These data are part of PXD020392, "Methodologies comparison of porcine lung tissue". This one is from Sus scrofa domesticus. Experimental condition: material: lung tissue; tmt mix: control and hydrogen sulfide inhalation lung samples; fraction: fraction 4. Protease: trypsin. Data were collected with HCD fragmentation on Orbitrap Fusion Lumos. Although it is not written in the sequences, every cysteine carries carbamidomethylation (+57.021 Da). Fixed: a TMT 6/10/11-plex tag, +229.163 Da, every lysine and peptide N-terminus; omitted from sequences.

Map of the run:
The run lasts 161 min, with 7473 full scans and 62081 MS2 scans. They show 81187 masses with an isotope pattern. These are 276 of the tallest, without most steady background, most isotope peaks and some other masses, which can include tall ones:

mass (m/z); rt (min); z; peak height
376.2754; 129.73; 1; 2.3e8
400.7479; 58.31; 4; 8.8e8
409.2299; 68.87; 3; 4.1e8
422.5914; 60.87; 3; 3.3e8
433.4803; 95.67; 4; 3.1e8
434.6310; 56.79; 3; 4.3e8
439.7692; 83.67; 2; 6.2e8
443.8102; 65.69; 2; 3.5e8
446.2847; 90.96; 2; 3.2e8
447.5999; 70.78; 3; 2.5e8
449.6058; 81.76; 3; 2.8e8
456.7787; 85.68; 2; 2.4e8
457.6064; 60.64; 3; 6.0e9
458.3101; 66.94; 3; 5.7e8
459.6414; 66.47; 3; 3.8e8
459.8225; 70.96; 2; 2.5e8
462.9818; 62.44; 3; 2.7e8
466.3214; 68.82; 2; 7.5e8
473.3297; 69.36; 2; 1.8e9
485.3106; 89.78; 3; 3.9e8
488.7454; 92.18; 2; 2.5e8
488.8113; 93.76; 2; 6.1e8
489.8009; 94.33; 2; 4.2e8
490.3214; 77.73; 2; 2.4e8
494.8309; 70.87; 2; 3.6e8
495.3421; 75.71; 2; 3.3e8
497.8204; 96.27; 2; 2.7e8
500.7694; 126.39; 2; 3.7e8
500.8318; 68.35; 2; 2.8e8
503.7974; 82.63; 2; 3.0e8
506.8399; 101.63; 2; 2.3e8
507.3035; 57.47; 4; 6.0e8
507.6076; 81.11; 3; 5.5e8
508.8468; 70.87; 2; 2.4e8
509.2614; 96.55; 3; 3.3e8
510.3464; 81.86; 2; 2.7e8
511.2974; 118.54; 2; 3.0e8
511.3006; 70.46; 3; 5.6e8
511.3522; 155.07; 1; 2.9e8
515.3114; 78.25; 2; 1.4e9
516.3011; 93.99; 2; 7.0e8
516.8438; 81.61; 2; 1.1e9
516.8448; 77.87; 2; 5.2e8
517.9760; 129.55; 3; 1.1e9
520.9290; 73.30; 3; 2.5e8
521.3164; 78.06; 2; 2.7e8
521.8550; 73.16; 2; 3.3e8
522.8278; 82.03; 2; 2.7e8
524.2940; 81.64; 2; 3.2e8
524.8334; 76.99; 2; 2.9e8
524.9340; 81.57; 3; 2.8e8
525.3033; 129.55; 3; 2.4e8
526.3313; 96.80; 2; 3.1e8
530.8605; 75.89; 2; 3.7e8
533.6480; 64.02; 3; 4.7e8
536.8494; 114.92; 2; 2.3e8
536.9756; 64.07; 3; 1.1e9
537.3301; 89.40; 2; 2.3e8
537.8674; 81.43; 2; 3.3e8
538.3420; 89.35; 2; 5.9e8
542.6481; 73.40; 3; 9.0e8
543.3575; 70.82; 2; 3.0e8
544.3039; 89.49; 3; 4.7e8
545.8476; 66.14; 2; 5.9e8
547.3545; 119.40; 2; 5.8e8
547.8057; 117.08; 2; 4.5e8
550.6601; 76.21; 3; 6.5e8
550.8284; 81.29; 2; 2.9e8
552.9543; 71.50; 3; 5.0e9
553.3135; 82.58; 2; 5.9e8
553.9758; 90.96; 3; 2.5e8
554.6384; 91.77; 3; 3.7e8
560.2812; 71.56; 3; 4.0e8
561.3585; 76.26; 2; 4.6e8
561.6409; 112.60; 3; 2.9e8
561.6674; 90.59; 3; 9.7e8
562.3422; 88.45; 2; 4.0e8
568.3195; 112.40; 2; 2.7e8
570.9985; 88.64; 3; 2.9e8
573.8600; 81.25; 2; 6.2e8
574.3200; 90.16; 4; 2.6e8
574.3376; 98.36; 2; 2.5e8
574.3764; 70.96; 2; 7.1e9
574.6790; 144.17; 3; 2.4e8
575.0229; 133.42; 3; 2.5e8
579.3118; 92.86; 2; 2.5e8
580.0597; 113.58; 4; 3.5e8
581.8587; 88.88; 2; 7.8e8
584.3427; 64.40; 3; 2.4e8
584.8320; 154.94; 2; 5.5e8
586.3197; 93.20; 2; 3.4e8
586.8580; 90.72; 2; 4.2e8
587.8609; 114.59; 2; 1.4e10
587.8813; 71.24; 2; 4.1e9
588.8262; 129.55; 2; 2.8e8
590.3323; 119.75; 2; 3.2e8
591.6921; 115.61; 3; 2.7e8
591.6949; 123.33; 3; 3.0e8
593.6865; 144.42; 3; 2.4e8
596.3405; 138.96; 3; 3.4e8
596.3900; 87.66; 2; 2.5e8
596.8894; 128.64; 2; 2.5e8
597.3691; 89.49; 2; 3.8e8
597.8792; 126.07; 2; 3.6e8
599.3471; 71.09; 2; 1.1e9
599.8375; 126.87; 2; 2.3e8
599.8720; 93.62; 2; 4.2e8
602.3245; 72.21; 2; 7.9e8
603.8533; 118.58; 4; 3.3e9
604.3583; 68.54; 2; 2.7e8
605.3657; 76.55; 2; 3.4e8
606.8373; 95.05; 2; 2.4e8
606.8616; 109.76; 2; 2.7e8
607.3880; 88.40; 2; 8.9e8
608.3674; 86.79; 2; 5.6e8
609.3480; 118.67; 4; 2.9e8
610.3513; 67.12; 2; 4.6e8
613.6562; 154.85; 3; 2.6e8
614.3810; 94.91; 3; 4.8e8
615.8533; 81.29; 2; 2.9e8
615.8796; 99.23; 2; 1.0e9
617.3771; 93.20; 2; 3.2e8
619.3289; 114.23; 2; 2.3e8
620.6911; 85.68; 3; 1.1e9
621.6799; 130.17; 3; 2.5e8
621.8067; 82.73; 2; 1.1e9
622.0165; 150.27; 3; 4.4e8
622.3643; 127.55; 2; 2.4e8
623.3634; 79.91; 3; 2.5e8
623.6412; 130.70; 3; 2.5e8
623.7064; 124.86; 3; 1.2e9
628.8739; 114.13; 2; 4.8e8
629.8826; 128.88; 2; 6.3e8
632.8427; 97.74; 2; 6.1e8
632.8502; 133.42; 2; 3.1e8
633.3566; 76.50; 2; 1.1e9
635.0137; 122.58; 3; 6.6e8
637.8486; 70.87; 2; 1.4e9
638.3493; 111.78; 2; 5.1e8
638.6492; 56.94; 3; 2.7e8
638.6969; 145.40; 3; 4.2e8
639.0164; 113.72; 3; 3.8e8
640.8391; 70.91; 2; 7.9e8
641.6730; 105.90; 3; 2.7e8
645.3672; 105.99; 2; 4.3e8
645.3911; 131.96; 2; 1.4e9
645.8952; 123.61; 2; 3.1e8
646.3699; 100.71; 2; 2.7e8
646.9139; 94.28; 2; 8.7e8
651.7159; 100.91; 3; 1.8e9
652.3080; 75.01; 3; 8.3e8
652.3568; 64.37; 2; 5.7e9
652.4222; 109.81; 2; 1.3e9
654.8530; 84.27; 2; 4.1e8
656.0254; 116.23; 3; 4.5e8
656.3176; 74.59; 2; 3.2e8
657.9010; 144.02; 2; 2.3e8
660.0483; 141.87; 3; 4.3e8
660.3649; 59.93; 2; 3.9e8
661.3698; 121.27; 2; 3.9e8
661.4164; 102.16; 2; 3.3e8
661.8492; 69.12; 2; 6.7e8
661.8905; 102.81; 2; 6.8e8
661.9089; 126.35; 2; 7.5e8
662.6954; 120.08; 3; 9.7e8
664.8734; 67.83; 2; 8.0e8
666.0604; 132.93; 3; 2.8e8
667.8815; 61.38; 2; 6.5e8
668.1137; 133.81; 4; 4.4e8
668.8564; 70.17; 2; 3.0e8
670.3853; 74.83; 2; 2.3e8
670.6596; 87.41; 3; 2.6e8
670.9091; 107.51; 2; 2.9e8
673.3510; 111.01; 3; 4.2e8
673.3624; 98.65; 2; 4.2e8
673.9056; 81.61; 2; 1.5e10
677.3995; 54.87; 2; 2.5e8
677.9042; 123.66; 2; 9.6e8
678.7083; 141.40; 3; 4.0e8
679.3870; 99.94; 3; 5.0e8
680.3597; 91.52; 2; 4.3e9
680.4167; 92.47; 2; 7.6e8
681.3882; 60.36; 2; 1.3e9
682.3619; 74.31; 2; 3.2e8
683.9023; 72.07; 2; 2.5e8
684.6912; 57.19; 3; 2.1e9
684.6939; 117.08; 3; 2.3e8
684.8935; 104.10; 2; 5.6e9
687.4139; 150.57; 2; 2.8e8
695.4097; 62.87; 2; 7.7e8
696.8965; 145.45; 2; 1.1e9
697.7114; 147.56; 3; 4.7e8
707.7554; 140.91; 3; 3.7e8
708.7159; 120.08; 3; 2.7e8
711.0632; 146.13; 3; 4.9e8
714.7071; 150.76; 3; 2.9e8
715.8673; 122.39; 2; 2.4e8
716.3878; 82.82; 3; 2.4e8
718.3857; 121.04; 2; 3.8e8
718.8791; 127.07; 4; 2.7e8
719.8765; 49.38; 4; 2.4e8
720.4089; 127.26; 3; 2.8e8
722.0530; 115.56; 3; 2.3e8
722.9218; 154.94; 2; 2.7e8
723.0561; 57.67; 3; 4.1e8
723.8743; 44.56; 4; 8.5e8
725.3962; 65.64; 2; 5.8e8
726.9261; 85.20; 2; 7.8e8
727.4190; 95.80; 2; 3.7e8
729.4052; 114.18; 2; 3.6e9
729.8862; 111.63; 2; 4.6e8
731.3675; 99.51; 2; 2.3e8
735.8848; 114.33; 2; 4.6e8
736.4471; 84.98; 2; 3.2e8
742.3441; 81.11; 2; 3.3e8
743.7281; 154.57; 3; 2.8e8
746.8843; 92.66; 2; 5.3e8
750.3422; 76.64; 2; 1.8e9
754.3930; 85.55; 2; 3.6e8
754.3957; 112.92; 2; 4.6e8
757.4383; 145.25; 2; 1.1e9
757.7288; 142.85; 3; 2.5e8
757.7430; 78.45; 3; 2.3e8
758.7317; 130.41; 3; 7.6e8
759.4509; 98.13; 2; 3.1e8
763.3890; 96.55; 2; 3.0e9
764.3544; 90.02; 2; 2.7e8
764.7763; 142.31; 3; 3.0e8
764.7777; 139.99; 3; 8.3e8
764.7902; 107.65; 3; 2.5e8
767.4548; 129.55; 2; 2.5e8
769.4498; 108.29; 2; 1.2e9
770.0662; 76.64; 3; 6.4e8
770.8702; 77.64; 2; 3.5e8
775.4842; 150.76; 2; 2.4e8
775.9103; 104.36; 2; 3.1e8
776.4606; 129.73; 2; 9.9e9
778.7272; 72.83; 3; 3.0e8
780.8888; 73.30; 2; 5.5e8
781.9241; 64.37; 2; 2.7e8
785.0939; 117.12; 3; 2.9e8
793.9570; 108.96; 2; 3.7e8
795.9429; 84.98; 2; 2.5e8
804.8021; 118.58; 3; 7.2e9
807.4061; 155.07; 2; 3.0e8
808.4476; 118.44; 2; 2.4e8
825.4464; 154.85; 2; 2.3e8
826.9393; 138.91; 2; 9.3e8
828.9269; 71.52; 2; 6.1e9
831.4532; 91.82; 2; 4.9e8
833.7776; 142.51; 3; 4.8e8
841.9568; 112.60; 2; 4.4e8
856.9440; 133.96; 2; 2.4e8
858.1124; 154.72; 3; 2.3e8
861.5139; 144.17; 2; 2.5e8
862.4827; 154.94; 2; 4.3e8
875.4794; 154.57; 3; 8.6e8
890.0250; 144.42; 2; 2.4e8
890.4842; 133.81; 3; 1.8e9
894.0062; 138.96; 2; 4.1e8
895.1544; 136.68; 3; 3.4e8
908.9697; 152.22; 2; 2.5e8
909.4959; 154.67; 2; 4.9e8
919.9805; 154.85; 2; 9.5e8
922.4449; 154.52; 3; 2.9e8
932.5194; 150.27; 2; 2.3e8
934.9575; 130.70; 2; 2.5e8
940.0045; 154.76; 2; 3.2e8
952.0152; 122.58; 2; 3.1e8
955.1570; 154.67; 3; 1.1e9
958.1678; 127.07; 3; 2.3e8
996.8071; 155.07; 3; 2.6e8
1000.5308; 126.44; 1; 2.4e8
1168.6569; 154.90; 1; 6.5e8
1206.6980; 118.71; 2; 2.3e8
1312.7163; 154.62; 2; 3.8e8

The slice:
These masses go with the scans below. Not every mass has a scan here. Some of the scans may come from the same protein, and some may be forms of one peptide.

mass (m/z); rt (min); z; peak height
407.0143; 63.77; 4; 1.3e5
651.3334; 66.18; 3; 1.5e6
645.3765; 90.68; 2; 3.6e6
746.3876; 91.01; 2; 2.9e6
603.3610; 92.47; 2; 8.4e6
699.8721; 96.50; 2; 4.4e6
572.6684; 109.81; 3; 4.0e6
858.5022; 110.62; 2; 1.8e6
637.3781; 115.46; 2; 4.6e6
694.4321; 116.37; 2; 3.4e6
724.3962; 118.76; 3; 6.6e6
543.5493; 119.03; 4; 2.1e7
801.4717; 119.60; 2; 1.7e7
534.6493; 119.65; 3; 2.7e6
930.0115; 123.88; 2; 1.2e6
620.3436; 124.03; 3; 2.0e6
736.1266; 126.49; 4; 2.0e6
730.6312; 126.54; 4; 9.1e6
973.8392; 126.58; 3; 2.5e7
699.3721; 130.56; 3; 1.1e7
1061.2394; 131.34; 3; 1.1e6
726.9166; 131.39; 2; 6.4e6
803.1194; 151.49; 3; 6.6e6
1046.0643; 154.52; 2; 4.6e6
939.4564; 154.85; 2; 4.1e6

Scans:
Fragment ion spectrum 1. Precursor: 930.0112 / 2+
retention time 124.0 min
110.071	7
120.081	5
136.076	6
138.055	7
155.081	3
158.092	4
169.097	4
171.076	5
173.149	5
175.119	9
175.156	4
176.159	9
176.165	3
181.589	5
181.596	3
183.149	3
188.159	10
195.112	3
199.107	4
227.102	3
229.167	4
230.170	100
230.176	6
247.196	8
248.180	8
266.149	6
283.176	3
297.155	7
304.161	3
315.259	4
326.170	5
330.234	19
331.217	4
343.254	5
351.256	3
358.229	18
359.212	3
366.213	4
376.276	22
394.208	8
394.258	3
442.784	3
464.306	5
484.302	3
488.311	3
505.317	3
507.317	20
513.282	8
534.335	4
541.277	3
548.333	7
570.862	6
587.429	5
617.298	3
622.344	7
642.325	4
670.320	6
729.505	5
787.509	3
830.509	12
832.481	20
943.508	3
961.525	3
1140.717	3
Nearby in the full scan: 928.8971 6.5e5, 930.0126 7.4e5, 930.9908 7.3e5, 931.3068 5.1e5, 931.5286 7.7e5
What each peak is: 120.081 imm. F, 230.170 intact tag, 266.149 internal PPA, 297.155 internal PAQ, 326.170 internal PLD, 330.234 a1, 358.229 b1, 376.276 y1, 394.208 internal PPAQ, 507.317 y2, 541.277 internal PPAQF, 622.344 y3, 670.320 internal PPAQFE, 832.481 y5, 943.508 y6-H2O, 961.525 y6
Suggested sequence: QPPAQFEPLDMK
Posterior probability: 99%

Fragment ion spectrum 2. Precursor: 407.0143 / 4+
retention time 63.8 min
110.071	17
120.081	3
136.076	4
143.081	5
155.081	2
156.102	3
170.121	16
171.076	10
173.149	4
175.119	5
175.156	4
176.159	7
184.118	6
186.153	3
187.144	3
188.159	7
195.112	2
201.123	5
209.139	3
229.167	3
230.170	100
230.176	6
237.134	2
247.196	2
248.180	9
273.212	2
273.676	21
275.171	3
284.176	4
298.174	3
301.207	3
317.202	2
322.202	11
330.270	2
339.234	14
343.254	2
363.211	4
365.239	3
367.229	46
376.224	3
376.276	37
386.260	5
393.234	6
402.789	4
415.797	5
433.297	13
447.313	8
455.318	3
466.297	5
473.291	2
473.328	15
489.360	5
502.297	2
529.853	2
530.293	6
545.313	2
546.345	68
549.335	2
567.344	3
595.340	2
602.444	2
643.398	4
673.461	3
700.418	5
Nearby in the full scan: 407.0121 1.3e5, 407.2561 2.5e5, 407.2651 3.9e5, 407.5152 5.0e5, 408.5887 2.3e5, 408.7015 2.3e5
What each peak is: 110.071 imm. H, 184.118 b1++, 230.170 intact tag, 275.171 b3-H2O++, 284.176 b3++, 339.234 a1, 367.229 b1, 376.276 y1, 415.797 y3++, 455.318 y2-H2O, 466.297 b2, 473.328 y2, 529.853 y5++, 549.335 b3-H2O, 567.344 b3
Suggested sequence: HVTLDKPK
Posterior probability: 99%

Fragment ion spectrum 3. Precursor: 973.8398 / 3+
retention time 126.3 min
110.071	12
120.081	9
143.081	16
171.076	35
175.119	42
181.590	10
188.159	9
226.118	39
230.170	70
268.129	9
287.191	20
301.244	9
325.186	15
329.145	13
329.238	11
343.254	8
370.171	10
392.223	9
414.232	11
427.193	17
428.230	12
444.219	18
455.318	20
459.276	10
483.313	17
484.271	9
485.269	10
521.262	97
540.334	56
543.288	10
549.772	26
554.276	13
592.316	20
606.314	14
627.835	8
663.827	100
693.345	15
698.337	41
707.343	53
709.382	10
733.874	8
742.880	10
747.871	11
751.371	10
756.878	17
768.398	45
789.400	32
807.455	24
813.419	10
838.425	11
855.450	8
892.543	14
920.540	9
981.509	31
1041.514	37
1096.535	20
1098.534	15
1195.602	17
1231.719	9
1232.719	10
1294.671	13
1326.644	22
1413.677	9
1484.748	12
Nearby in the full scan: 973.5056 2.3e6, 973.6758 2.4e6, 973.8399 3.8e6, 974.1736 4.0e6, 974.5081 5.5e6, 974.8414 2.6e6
What each peak is: 175.119 y1, 226.118 internal PQ, 230.170 intact tag, 325.186 internal VPQ, 329.145 internal QEA, 370.171 y3-NH3, 427.193 y4-NH3, 428.230 b5++, 444.219 y4, 484.271 b2-NH3, 521.262 b7++, 543.288 y5, 549.772 b8++, 606.314 b9++, 663.827 b10++, 698.337 b11-H2O++, 707.343 b11++, 709.382 b4-NH3, 747.871 b12-H2O++, 751.371 y7-NH3, 756.878 b12++, 768.398 y7, 813.419 b13++, 838.425 b5-NH3, 855.450 b5, 981.509 y9, 1041.514 b7, 1096.535 y10, 1098.534 b8, 1195.602 y11, 1294.671 y12, 1326.644 b10, 1413.677 b11
Suggested sequence: DRPQEADGIDSVIVVDNVPQVGPDR
Posterior probability: 99%

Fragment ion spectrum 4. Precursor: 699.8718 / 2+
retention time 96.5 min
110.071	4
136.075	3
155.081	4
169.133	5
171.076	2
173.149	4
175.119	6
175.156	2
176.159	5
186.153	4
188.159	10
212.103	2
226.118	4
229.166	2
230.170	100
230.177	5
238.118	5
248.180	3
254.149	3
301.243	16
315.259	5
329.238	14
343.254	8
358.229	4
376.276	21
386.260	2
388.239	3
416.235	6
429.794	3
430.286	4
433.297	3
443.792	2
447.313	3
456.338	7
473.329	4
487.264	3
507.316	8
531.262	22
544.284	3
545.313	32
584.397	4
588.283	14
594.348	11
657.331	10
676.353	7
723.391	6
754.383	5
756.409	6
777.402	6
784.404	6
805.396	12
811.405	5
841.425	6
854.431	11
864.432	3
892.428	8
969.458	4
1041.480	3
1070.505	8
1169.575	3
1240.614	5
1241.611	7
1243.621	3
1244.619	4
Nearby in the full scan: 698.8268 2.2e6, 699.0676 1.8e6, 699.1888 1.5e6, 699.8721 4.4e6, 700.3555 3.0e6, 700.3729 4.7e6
What each peak is: 230.170 intact tag, 301.243 a1, 329.238 b1, 376.276 y1, 430.286 b2, 507.316 y2, 545.313 b3, 594.348 y3, 676.353 b4, 723.391 y4, 777.402 a5, 805.396 b5, 854.431 y5, 864.432 a6, 892.428 b6, 969.458 y6, 1070.505 y7
Suggested sequence: VTDMESMK
Posterior probability: 99%

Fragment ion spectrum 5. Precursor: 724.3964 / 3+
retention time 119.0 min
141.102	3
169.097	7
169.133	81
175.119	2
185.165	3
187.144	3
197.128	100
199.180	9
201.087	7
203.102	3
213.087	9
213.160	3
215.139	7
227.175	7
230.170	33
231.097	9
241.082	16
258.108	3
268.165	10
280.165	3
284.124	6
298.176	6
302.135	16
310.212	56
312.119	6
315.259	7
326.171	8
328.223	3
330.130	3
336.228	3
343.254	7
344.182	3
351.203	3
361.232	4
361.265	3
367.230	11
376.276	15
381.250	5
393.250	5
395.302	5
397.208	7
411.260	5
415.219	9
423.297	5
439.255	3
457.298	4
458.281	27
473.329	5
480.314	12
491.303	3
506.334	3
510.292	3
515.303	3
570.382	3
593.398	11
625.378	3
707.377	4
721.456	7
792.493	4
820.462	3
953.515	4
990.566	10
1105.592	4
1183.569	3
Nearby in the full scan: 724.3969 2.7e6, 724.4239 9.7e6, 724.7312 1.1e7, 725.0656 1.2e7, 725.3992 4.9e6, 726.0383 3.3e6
What each peak is: 175.119 y1, 230.170 intact tag, 361.232 b4++, 367.230 b1, 480.314 b2, 593.398 b3, 625.378 y5, 721.456 b4, 792.493 b5, 953.515 y8, 1183.569 y10
Suggested sequence: HLLQAPVDDAQEILHSR
Posterior probability: 90%

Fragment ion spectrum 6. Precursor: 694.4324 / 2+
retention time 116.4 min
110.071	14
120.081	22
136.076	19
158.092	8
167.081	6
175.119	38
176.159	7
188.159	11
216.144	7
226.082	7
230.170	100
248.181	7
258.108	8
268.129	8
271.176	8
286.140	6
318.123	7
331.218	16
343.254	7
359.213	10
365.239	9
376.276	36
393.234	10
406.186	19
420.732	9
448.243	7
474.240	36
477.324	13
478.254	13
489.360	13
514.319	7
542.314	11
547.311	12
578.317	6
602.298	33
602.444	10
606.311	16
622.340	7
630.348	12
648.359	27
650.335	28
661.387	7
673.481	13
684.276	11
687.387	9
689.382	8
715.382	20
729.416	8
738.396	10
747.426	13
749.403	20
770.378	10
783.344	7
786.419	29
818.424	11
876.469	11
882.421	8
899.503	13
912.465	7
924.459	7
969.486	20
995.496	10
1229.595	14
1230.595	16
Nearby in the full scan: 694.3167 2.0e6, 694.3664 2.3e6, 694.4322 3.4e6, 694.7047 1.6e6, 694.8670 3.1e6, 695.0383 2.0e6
What each peak is: 230.170 intact tag, 331.218 a1, 359.213 b1, 376.276 y1, 474.240 b2, 489.360 y2, 602.298 b3, 602.444 y3, 673.481 y4, 687.387 a4, 715.382 b4, 786.419 b5, 899.503 b6
Suggested sequence: EDQIALLK
Posterior probability: 99%

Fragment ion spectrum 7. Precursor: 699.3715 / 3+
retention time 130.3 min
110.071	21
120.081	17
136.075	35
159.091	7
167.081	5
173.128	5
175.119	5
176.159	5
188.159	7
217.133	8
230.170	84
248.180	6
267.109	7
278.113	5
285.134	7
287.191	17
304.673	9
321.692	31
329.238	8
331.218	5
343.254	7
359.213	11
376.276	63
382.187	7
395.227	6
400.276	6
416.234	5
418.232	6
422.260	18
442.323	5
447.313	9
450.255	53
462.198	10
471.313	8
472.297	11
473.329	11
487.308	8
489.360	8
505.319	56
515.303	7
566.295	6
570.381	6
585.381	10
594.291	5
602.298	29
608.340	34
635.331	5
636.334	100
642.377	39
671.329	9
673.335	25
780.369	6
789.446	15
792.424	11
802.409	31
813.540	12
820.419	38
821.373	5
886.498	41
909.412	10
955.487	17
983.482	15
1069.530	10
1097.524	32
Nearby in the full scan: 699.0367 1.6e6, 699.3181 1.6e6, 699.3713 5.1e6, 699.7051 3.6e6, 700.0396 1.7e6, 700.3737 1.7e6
What each peak is: 110.071 imm. H, 120.081 imm. F, 136.075 imm. Y, 159.091 imm. W, 230.170 intact tag, 267.109 internal HE, 278.113 internal YN, 285.134 internal FH, 287.191 b1, 321.692 y3++, 376.276 y1, 382.187 internal PFH, 395.227 y4++, 422.260 a2, 450.255 b2, 462.198 internal PSYN, 487.308 y2-H2O, 505.319 y2, 608.340 a3, 636.334 b3, 642.377 y3, 789.446 y4, 792.424 a5, 802.409 b5-H2O, 820.419 b5, 886.498 y5, 955.487 a6, 983.482 b6, 1069.530 a7, 1097.524 b7
Suggested sequence: GYWPSYNIPFHEK
Posterior probability: 99%

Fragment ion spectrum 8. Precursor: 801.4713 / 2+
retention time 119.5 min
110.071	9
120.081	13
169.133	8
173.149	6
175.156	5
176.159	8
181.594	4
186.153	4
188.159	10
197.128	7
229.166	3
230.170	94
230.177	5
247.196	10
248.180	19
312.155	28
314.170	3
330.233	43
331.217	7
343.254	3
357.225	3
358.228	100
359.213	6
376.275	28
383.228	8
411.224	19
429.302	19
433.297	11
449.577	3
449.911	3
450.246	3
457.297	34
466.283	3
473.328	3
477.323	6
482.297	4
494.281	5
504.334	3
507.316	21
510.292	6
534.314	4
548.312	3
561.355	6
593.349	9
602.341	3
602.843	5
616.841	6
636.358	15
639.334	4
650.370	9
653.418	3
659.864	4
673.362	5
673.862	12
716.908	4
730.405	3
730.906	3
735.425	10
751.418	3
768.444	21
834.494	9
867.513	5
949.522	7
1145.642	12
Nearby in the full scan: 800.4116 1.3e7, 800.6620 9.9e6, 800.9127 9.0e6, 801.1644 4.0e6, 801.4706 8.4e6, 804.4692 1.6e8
What each peak is: 169.133 internal VP-CO, 197.128 internal VP, 230.170 intact tag, 312.155 internal PVD, 314.170 internal VDV, 330.233 a1, 358.228 b1, 376.275 y1, 411.224 internal VPVD, 429.302 a2, 457.297 b2, 507.316 y2, 510.292 internal PVDVV, 636.358 y3, 639.334 internal PVDVVE, 653.418 b4, 735.425 y4, 751.418 b5-NH3, 768.444 b5, 834.494 y5, 867.513 b6, 949.522 y6, 1145.642 y8
Suggested sequence: QVPVDVVEMK
Posterior probability: 99%

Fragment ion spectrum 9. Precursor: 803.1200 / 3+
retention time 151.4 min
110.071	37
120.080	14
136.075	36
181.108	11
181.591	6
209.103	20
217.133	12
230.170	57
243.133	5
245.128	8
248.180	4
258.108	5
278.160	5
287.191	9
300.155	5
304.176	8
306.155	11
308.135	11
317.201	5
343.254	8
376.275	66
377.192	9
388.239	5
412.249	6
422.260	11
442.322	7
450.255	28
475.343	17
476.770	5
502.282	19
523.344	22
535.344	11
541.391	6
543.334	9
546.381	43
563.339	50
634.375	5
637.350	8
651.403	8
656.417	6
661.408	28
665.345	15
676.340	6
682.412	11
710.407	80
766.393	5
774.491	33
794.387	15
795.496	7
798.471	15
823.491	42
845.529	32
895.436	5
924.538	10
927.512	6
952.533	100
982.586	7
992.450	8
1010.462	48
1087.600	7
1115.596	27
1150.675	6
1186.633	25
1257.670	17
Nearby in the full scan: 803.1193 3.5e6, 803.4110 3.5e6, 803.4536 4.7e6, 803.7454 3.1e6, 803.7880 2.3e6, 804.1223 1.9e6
What each peak is: 110.071 imm. H, 120.080 imm. F, 136.075 imm. Y, 181.108 internal AH-CO, 209.103 internal AH, 230.170 intact tag, 243.133 internal LE, 287.191 b1, 300.155 internal ALD, 306.155 internal PAH, 376.275 y1, 377.192 internal APAH, 422.260 a2, 450.255 b2, 475.343 y2, 535.344 a3, 546.381 y3, 563.339 b3, 661.408 y4, 682.412 a4, 710.407 b4, 774.491 y5, 795.496 a5, 823.491 b5, 845.529 y6, 924.538 a6, 952.533 b6, 982.586 y7, 1087.600 a7, 1115.596 b7, 1150.675 y9, 1186.633 b8, 1257.670 b9
Suggested sequence: GYIFLEYAAPAHALDAVK
Posterior probability: 99%
Probably co-isolated: SANYETDPFVQEFQFK (3+), giving 388.239 b2, 502.282 b3, 523.344 y2, 651.403 y3, 665.345 b4, 794.387 b5, 798.471 y4, 895.436 b6, 927.512 y5, 1010.462 b7

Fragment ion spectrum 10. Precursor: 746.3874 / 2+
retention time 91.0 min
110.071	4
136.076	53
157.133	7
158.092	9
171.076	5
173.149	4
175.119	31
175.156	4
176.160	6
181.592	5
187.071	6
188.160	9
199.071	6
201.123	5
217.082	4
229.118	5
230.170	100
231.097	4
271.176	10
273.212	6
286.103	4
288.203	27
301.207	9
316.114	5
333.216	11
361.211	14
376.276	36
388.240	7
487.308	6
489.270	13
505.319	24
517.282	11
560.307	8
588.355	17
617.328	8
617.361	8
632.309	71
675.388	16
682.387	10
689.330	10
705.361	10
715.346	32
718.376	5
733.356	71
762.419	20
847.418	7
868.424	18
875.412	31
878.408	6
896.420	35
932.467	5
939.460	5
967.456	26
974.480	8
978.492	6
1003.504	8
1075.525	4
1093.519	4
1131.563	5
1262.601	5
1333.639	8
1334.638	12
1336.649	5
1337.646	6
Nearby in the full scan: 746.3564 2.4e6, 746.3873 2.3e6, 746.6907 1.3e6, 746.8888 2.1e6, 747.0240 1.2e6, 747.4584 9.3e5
What each peak is: 158.092 y1-NH3, 175.119 y1, 230.170 intact tag, 271.176 y2-NH3, 288.203 y2, 316.114 internal GEE, 333.216 a1, 361.211 b1, 489.270 b2, 560.307 b3, 617.328 b4, 617.361 y5, 847.418 a6, 875.412 b6, 932.467 y8, 974.480 b7, 1003.504 y9, 1075.525 b8, 1131.563 y10
Suggested sequence: MQAGEEVTELR
Posterior probability: 99%
Probably co-isolated: ASEDTYALDSESSM(ox)EK (3+), giving 376.276 y1, 388.240 b2, 505.319 y2, 517.282 b3, 632.309 b4, 733.356 b5, 896.420 b6, 967.456 b7

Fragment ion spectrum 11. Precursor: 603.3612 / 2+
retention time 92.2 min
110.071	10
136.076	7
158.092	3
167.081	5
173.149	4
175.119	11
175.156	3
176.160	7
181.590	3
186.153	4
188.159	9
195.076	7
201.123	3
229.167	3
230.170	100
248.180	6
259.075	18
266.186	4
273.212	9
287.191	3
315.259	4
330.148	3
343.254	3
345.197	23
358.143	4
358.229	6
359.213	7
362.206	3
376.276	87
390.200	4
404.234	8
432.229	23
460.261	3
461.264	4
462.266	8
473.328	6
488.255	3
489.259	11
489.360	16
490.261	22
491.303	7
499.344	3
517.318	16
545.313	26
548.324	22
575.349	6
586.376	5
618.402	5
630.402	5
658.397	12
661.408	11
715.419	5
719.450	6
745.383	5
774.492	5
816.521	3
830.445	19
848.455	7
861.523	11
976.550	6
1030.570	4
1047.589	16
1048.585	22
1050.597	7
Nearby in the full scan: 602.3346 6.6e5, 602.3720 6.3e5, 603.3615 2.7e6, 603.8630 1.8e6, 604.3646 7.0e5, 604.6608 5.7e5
What each peak is: 230.170 intact tag, 345.197 b1, 376.276 y1, 404.234 a2, 432.229 b2, 491.303 y2, 517.318 a3, 545.313 b3, 548.324 y3, 630.402 a4, 658.397 b4, 661.408 y4, 715.419 b5, 774.492 y5, 830.445 b6, 861.523 y6
Suggested sequence: DSLLGDK
Posterior probability: 85%
Could also be: DSLIGDK - 15%
The I/L forms fit the peaks equally well.

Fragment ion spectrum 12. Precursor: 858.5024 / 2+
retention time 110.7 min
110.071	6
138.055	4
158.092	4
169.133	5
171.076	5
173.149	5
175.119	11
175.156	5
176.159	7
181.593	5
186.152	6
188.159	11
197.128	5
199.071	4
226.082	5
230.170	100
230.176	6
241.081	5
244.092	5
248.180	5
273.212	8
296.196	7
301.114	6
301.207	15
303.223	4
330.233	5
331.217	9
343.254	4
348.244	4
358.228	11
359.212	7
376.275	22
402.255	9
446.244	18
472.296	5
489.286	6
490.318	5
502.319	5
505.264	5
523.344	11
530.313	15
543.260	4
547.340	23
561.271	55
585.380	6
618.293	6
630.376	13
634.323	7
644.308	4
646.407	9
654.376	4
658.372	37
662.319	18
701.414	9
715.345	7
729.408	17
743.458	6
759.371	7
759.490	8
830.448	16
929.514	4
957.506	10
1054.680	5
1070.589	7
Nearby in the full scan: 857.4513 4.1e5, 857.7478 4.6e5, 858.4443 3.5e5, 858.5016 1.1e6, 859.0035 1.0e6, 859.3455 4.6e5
What each peak is: 230.170 intact tag, 296.196 internal PVV, 303.223 a1, 331.217 b1, 376.275 y1, 446.244 b2, 490.318 y2, 530.313 y3-NH3, 543.260 b3-H2O, 547.340 y3, 561.271 b3, 634.323 a4, 644.308 b4-H2O, 646.407 y4, 662.319 b4, 759.371 b5, 759.490 y5, 929.514 a7, 957.506 b7, 1054.680 y8, 1070.589 b8
Suggested sequence: TDDTPVVLVGNK
Posterior probability: 99%

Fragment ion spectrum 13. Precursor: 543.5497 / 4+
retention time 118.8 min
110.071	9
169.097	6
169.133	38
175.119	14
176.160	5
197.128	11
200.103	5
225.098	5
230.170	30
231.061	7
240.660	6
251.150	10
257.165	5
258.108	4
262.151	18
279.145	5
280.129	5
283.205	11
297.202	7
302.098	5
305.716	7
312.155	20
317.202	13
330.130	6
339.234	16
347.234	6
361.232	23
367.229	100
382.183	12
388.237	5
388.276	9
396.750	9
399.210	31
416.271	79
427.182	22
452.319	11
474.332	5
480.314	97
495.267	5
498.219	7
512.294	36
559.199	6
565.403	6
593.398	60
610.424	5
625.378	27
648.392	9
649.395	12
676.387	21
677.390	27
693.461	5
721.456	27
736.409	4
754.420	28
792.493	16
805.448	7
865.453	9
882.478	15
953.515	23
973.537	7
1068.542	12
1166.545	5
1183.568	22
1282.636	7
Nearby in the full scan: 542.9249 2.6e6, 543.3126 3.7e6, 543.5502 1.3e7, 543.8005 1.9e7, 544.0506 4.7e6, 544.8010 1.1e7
The same neutral mass as scan 5, at another charge and at about the same time. The peaks in common include that scan's b3, b4, b4++, b5, y1, y5, y8 and y10.
What each peak is: 110.071 imm. H, 169.097 internal AP, 169.133 internal PV-CO, 175.119 y1, 197.128 internal PV, 200.103 internal QA, 225.098 internal HS, 230.170 intact tag, 231.061 internal DD, 240.660 b2++, 251.150 internal LH, 258.108 internal QE, 262.151 y2, 297.202 b3++, 302.098 internal DDA, 312.155 internal PVD, 330.130 internal VDD, 339.234 a1, 361.232 b4++, 367.229 b1, 382.183 y3-NH3, 388.237 b5-NH3++, 396.750 b5++, 399.210 y3, 427.182 internal PVDD, 452.319 a2, 480.314 b2, 495.267 y4-NH3, 498.219 internal PVDDA, 512.294 y4, 565.403 a3, 593.398 b3, 625.378 y5, 693.461 a4, 721.456 b4, 736.409 y6-H2O, 754.420 y6, 792.493 b5, 865.453 y7-NH3, 882.478 y7, 953.515 y8, 1068.542 y9, 1166.545 y10-NH3, 1183.568 y10, 1282.636 y11
Suggested sequence: HLLQAPVDDAQEILHSR
Posterior probability: 99%

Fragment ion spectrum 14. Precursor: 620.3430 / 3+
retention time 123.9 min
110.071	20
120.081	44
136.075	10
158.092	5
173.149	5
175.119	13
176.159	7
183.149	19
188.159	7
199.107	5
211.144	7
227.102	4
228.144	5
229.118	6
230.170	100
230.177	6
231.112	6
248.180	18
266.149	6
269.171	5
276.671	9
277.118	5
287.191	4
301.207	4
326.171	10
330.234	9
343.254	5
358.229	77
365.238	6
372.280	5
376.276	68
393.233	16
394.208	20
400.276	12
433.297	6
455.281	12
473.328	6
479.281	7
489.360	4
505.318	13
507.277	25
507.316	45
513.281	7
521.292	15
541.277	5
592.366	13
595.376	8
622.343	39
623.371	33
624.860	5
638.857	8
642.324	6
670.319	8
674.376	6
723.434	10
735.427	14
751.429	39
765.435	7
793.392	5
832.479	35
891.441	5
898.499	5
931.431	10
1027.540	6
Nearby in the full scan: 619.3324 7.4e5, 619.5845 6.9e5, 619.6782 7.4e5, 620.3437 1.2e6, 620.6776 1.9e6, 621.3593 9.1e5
The same neutral mass as scan 1, in a different charge state and at about the same time. Shared peaks include scan 1's b1, y1, y2, y3 and y5.
What each peak is: 120.081 imm. F, 183.149 internal PL-CO, 199.107 internal EP-CO, 211.144 internal PL, 227.102 internal EP, 229.118 internal LD, 230.170 intact tag, 266.149 internal PPA, 277.118 internal FE, 326.171 internal PLD, 330.234 a1, 358.229 b1, 376.276 y1, 394.208 internal PPAQ, 455.281 b2, 507.316 y2, 541.277 internal PPAQF, 595.376 a4, 622.343 y3, 623.371 b4, 670.319 internal PPAQFE, 723.434 a5, 735.427 y4, 751.429 b5, 832.479 y5, 898.499 b6, 1027.540 b7
Suggested sequence: QPPAQFEPLDMK
Posterior probability: 99%

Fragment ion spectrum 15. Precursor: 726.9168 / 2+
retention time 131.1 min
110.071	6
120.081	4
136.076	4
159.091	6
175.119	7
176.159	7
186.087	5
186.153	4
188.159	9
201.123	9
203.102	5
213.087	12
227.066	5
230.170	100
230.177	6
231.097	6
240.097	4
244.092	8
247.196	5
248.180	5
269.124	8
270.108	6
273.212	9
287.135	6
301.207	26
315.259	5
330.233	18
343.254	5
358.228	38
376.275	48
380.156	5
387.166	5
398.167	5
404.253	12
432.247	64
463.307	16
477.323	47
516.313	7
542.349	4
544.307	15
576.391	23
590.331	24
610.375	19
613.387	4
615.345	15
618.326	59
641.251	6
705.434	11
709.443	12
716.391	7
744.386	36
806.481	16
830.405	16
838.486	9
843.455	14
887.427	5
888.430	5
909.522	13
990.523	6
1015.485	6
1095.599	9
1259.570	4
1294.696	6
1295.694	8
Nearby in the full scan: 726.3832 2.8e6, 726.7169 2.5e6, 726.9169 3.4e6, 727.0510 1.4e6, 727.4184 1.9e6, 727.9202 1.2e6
What each peak is: 120.081 imm. F, 159.091 imm. W, 230.170 intact tag, 330.233 a1, 358.228 b1, 376.275 y1, 387.166 internal WAE, 463.307 y2, 516.313 a2, 544.307 b2, 610.375 y3, 615.345 b3, 709.443 y4, 716.391 a4, 744.386 b4, 838.486 y5, 843.455 b5, 909.522 y6, 990.523 b6, 1095.599 y7
Suggested sequence: QWAEVFSK
Posterior probability: 99%

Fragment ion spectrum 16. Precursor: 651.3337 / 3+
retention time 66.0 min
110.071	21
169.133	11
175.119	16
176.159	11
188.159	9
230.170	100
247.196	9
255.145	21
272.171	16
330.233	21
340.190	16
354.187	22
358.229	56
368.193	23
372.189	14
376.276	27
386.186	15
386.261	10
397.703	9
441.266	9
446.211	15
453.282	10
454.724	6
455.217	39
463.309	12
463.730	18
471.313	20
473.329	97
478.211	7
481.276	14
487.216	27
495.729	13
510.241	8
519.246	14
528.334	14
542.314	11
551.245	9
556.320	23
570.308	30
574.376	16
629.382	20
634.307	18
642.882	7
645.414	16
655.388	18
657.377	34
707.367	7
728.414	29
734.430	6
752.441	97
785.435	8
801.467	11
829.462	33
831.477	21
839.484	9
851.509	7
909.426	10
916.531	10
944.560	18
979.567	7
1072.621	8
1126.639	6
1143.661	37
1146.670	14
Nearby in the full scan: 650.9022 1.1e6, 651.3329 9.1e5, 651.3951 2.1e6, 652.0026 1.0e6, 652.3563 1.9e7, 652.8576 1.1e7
What each peak is: 110.071 imm. H, 175.119 y1, 230.170 intact tag, 255.145 y2-NH3, 272.171 y2, 368.193 internal PVGN, 386.186 b4++, 441.266 b2-CH4SO, 478.211 b6-H2O++, 481.276 internal PVGNI, 487.216 b6++, 551.245 b7++, 556.320 y5, 570.308 b3-CH4SO, 634.307 b3, 655.388 y6, 707.367 b4-CH4SO, 752.441 y7, 851.509 y8, 909.426 b6-CH4SO, 979.567 y9
Suggested sequence: M(ox)QEHSDQVPVGNIPR
Posterior probability: 98%
Probably co-isolated: QLGEATPK (2+), giving 376.276 y1, 471.313 b2, 473.329 y2, 528.334 b3, 574.376 y3, 645.414 y4, 657.377 b4, 728.414 b5, 829.462 b6, 831.477 y6, 944.560 y7

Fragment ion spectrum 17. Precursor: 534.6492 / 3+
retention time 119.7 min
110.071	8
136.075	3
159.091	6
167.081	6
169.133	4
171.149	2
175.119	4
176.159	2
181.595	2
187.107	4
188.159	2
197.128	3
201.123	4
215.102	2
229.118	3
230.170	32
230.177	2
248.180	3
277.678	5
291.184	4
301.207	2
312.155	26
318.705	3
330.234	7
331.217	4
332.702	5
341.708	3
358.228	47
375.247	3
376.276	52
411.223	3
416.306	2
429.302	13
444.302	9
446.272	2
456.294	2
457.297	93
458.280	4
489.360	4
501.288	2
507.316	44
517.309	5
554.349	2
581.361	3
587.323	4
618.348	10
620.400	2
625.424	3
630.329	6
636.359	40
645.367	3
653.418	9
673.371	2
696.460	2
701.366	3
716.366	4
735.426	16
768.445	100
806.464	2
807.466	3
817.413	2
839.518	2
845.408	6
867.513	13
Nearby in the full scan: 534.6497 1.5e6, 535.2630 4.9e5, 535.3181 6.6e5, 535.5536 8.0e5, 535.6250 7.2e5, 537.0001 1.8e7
The same neutral mass as scan 8, in a different charge state and at about the same time. Shared peaks include scan 8's b2, b4, b5, b6, y1, y2, y3 and y4.
What each peak is: 169.133 internal VP-CO, 187.107 internal VD-CO, 197.128 internal VP, 201.123 internal VE-CO, 215.102 internal VD, 229.118 internal VE, 230.170 intact tag, 312.155 internal PVD, 330.234 a1, 358.228 b1, 376.276 y1, 411.223 internal VPVD, 429.302 a2, 457.297 b2, 507.316 y2, 554.349 b3, 618.348 y3-H2O, 625.424 a4, 636.359 y3, 653.418 b4, 735.426 y4, 768.445 b5, 839.518 a6, 867.513 b6
Suggested sequence: QVPVDVVEMK
Posterior probability: 99%

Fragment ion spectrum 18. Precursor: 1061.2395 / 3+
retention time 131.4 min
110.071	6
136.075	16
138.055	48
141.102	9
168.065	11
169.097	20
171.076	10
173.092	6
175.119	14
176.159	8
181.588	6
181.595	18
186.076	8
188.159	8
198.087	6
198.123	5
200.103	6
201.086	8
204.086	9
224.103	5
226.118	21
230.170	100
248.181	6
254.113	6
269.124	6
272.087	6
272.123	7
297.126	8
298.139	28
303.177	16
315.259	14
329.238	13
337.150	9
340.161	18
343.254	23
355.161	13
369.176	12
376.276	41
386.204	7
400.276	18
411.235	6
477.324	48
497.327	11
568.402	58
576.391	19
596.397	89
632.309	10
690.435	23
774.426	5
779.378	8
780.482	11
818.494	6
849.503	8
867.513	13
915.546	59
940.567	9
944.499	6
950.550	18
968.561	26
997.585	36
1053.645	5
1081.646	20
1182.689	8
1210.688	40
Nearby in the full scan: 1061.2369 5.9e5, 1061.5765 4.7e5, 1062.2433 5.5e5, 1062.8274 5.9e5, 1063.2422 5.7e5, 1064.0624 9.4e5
What each peak is: 141.102 internal PA-CO, 169.097 internal PA, 173.092 internal AE-CO, 198.123 internal PQ-CO, 200.103 internal AQ, 201.086 internal AE, 226.118 internal PQ, 230.170 intact tag, 254.113 internal PSS-H2O, 272.123 internal PSS, 298.139 internal EPA, 315.259 a1, 340.161 internal PQN, 343.254 b1, 369.176 internal PAEA, 376.276 y1, 400.276 b2, 477.324 y2, 497.327 b3, 568.402 a4, 576.391 y3, 596.397 b4, 690.435 y4, 780.482 b6, 818.494 y5, 849.503 b7-H2O, 867.513 b7, 915.546 y6, 940.567 a8, 950.550 b8-H2O, 968.561 b8, 1053.645 a9, 1081.646 b9, 1182.689 a10, 1210.688 b10
Suggested sequence: LGPVPSSTIEPAEAQSASSDLPQNVTK
Posterior probability: 99%

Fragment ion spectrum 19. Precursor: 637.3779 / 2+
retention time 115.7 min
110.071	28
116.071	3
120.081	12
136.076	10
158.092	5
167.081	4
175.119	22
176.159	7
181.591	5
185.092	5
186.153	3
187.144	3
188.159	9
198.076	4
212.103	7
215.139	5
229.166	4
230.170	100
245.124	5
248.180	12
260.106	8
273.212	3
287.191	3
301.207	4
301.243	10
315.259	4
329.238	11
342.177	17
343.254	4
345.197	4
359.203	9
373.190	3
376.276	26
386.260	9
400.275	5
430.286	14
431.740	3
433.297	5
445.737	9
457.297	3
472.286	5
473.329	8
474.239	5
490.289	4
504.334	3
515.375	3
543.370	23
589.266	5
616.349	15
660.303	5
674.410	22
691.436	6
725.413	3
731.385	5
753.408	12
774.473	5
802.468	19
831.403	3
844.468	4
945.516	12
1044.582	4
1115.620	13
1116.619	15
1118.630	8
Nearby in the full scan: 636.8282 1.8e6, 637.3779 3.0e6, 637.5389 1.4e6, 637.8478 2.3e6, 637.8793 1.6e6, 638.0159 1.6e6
What each peak is: 158.092 y1-NH3, 175.119 y1, 230.170 intact tag, 245.124 y2-NH3, 301.243 a1, 329.238 b1, 342.177 y3-NH3, 359.203 y3, 373.190 internal LMQ, 430.286 b2, 472.286 y4, 474.239 internal TLMQ, 515.375 a3, 543.370 b3, 674.410 b4, 731.385 y6, 774.473 a5, 802.468 b5, 844.468 y7, 945.516 y8
Suggested sequence: VTLMQLPSR
Posterior probability: 99%

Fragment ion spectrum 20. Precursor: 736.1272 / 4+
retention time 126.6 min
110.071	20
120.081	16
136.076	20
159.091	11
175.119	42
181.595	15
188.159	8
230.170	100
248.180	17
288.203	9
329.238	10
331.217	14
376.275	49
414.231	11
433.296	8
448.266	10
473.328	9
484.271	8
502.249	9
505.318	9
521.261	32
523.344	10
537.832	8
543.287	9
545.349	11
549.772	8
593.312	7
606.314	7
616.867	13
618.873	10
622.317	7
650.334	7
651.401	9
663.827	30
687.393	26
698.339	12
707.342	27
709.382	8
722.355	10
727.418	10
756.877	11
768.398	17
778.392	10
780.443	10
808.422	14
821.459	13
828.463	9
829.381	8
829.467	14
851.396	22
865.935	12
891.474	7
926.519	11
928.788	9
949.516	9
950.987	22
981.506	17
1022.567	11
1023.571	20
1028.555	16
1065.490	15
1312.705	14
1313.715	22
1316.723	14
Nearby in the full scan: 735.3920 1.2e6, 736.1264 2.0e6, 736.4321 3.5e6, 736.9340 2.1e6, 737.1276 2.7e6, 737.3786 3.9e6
What each peak is: 175.119 y1, 230.170 intact tag, 484.271 b2-NH3, 521.261 b7++, 543.287 y5, 549.772 b8++, 606.314 b9++, 663.827 b10++, 698.339 b11-H2O++, 707.342 b11++, 709.382 b4-NH3, 756.877 b12++, 768.398 y7, 808.422 y15++, 865.935 y16++, 950.987 y18++, 981.506 y9
Suggested sequence: DRPQEADGIDSVIVVDNVPQVGPDR plus a sodium ion in place of a proton (+21.982 Da), site not determined
Posterior probability: 40%

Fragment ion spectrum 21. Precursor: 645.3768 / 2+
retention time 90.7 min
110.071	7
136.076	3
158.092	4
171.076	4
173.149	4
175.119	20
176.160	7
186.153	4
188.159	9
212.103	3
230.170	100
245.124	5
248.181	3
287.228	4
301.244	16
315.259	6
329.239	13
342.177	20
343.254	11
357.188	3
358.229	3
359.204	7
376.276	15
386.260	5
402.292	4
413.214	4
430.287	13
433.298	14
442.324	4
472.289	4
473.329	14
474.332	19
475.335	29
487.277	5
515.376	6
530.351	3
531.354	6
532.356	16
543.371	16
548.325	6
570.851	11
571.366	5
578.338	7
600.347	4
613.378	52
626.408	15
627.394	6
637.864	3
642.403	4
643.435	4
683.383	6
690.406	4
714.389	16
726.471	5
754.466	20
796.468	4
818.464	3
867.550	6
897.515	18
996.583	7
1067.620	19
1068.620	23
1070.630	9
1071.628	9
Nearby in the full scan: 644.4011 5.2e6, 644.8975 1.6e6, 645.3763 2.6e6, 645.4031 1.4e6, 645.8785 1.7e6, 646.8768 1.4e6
Relative to scan 19, the neutral mass is about 16.00 Da heavier. Shared peaks include that scan's b1, b2, b3, y1, y3 and y4. Moved by the same mass: scan 19's b4 to 690.406, b5 to 818.464.
What each peak is: 158.092 y1-NH3, 175.119 y1, 230.170 intact tag, 245.124 y2-NH3, 301.244 a1, 329.239 b1, 342.177 y3-NH3, 359.204 y3, 402.292 a2, 430.287 b2, 472.289 y4, 515.376 a3, 543.371 b3, 600.347 y5, 613.378 prec-CH4SO++, 626.408 b4-CH4SO, 683.383 y6-CH4SO, 690.406 b4, 754.466 b5-CH4SO, 796.468 y7-CH4SO, 818.464 b5, 867.550 b6-CH4SO, 897.515 y8-CH4SO
Suggested sequence: VTLM(ox)QLPSR
Posterior probability: 99%

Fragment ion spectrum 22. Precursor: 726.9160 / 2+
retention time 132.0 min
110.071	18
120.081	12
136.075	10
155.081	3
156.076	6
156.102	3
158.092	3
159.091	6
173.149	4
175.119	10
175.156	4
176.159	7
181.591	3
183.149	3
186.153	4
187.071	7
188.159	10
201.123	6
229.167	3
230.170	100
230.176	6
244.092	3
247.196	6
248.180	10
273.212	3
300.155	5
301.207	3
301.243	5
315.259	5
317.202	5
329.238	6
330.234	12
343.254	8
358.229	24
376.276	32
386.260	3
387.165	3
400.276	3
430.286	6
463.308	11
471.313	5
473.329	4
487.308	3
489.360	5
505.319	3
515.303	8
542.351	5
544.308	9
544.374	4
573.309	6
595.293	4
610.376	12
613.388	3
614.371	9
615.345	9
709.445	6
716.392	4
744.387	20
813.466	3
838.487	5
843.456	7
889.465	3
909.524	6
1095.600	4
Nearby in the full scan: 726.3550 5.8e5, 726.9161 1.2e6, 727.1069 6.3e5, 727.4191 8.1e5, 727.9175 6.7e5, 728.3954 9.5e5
The same precursor as scan 15. Recurring here: scan 15's b5, y1, y2, y3, y4, y5, y6 and y7.
What each peak is: 120.081 imm. F, 159.091 imm. W, 230.170 intact tag, 300.155 internal AEV, 330.234 a1, 358.229 b1, 376.276 y1, 387.165 internal WAE, 463.308 y2, 544.308 b2, 610.376 y3, 615.345 b3, 709.445 y4, 716.392 a4, 744.387 b4, 838.487 y5, 843.456 b5, 909.524 y6, 1095.600 y7
Suggested sequence: QWAEVFSK
Posterior probability: 99%

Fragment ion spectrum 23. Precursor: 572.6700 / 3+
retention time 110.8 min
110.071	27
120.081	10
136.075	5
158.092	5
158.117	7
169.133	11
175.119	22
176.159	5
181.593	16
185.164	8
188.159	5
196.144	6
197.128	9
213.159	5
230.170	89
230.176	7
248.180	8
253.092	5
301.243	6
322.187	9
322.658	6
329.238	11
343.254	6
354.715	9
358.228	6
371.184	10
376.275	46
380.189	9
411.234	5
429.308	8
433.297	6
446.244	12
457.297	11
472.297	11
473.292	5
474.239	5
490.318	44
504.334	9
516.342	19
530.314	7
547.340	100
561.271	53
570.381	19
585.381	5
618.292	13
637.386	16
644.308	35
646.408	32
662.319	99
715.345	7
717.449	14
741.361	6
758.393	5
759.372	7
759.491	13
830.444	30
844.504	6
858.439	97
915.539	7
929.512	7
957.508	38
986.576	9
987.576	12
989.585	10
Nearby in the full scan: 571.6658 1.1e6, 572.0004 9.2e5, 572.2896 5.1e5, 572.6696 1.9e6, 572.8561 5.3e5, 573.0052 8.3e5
Same neutral mass as scan 12, at another charge and at about the same time. The peaks in common include scan 12's b4, b5, b7, y1, y2, y3, y4 and y5.
What each peak is: 169.133 internal PV-CO, 185.164 internal VL-CO, 197.128 internal PV, 213.159 internal VL, 230.170 intact tag, 376.275 y1, 446.244 b2, 473.292 y2-NH3, 490.318 y2, 530.314 y3-NH3, 547.340 y3, 561.271 b3, 644.308 b4-H2O, 646.408 y4, 662.319 b4, 741.361 b5-H2O, 759.372 b5, 759.491 y5, 830.444 a6, 858.439 b6, 929.512 a7, 957.508 b7
Suggested sequence: TDDTPVVLVGNK
Posterior probability: 99%

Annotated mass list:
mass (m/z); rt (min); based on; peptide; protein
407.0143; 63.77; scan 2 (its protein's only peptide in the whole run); HVTLDKPK; B2M (rests on one peptide)
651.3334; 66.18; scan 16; M(ox)QEHSDQVPVGNIPR; MCM7
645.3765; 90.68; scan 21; VTLM(ox)QLPSR; EIF3B
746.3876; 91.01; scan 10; MQAGEEVTELR; RNA-binding protein 26 (A0A8D0Y479)
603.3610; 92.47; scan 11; DSLLGDK; MCM7
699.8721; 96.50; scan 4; VTDMESMK; PLBD1
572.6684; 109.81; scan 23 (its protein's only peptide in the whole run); TDDTPVVLVGNK; RIT1 (rests on one peptide)
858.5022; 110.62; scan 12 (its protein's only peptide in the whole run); TDDTPVVLVGNK; RIT1 (rests on one peptide)
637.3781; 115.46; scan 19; VTLMQLPSR; EIF3B
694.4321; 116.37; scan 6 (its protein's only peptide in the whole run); EDQIALLK; NR1H4 (rests on one peptide)
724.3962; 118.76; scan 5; HLLQAPVDDAQEILHSR; SEC23A
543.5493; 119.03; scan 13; HLLQAPVDDAQEILHSR; SEC23A
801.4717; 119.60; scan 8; QVPVDVVEMK; EIF3B
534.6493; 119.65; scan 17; QVPVDVVEMK; EIF3B
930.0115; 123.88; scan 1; QPPAQFEPLDMK; MCM7
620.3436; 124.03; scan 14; QPPAQFEPLDMK; MCM7
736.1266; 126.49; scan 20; DRPQEADGIDSVIVVDNVPQVGPDR and a sodium ion in place of a proton (+21.982 Da), position not fixed by the fragments (only a guess); EIF3B, if the peptide is right
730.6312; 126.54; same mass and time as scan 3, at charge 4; DRPQEADGIDSVIVVDNVPQVGPDR; EIF3B
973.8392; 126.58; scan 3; DRPQEADGIDSVIVVDNVPQVGPDR; EIF3B
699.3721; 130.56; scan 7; GYWPSYNIPFHEK; PLBD1
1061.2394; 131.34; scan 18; LGPVPSSTIEPAEAQSASSDLPQNVTK; RNA-binding protein 26 (A0A8D0Y479)
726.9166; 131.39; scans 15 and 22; QWAEVFSK; PLBD1
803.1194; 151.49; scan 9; GYIFLEYAAPAHALDAVK; EIF3B
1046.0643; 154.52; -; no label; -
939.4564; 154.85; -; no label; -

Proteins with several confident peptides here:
- Scans 1, 11, 14 and 16: 3 peptides of DNA replication licensing factor MCM7 (MCM7, A0A481D866). These scans cover residues 261-275, 570-581 and 666-672 of its 743 residues.
- Scans 3, 8, 9, 17, 19 and 21: 4 peptides of Eukaryotic translation initiation factor 3 subunit B (EIF3B, A0A8D0XX04). These scans cover residues 145-169, 201-218, 463-471 and 523-532 of its 802 residues. Scan 20 may belong here too.
- Scans 4, 7, 15 and 22: 3 peptides of Phospholipase B-like (PLBD1, A0A8D1QID7). These scans cover residues 334-341, 392-404 and 440-447 of its 544 residues.
- Scans 10 and 18: 2 peptides of RNA-binding protein 26 (A0A8D0Y479). These scans cover residues 725-751 and 910-920 of its 1092 residues.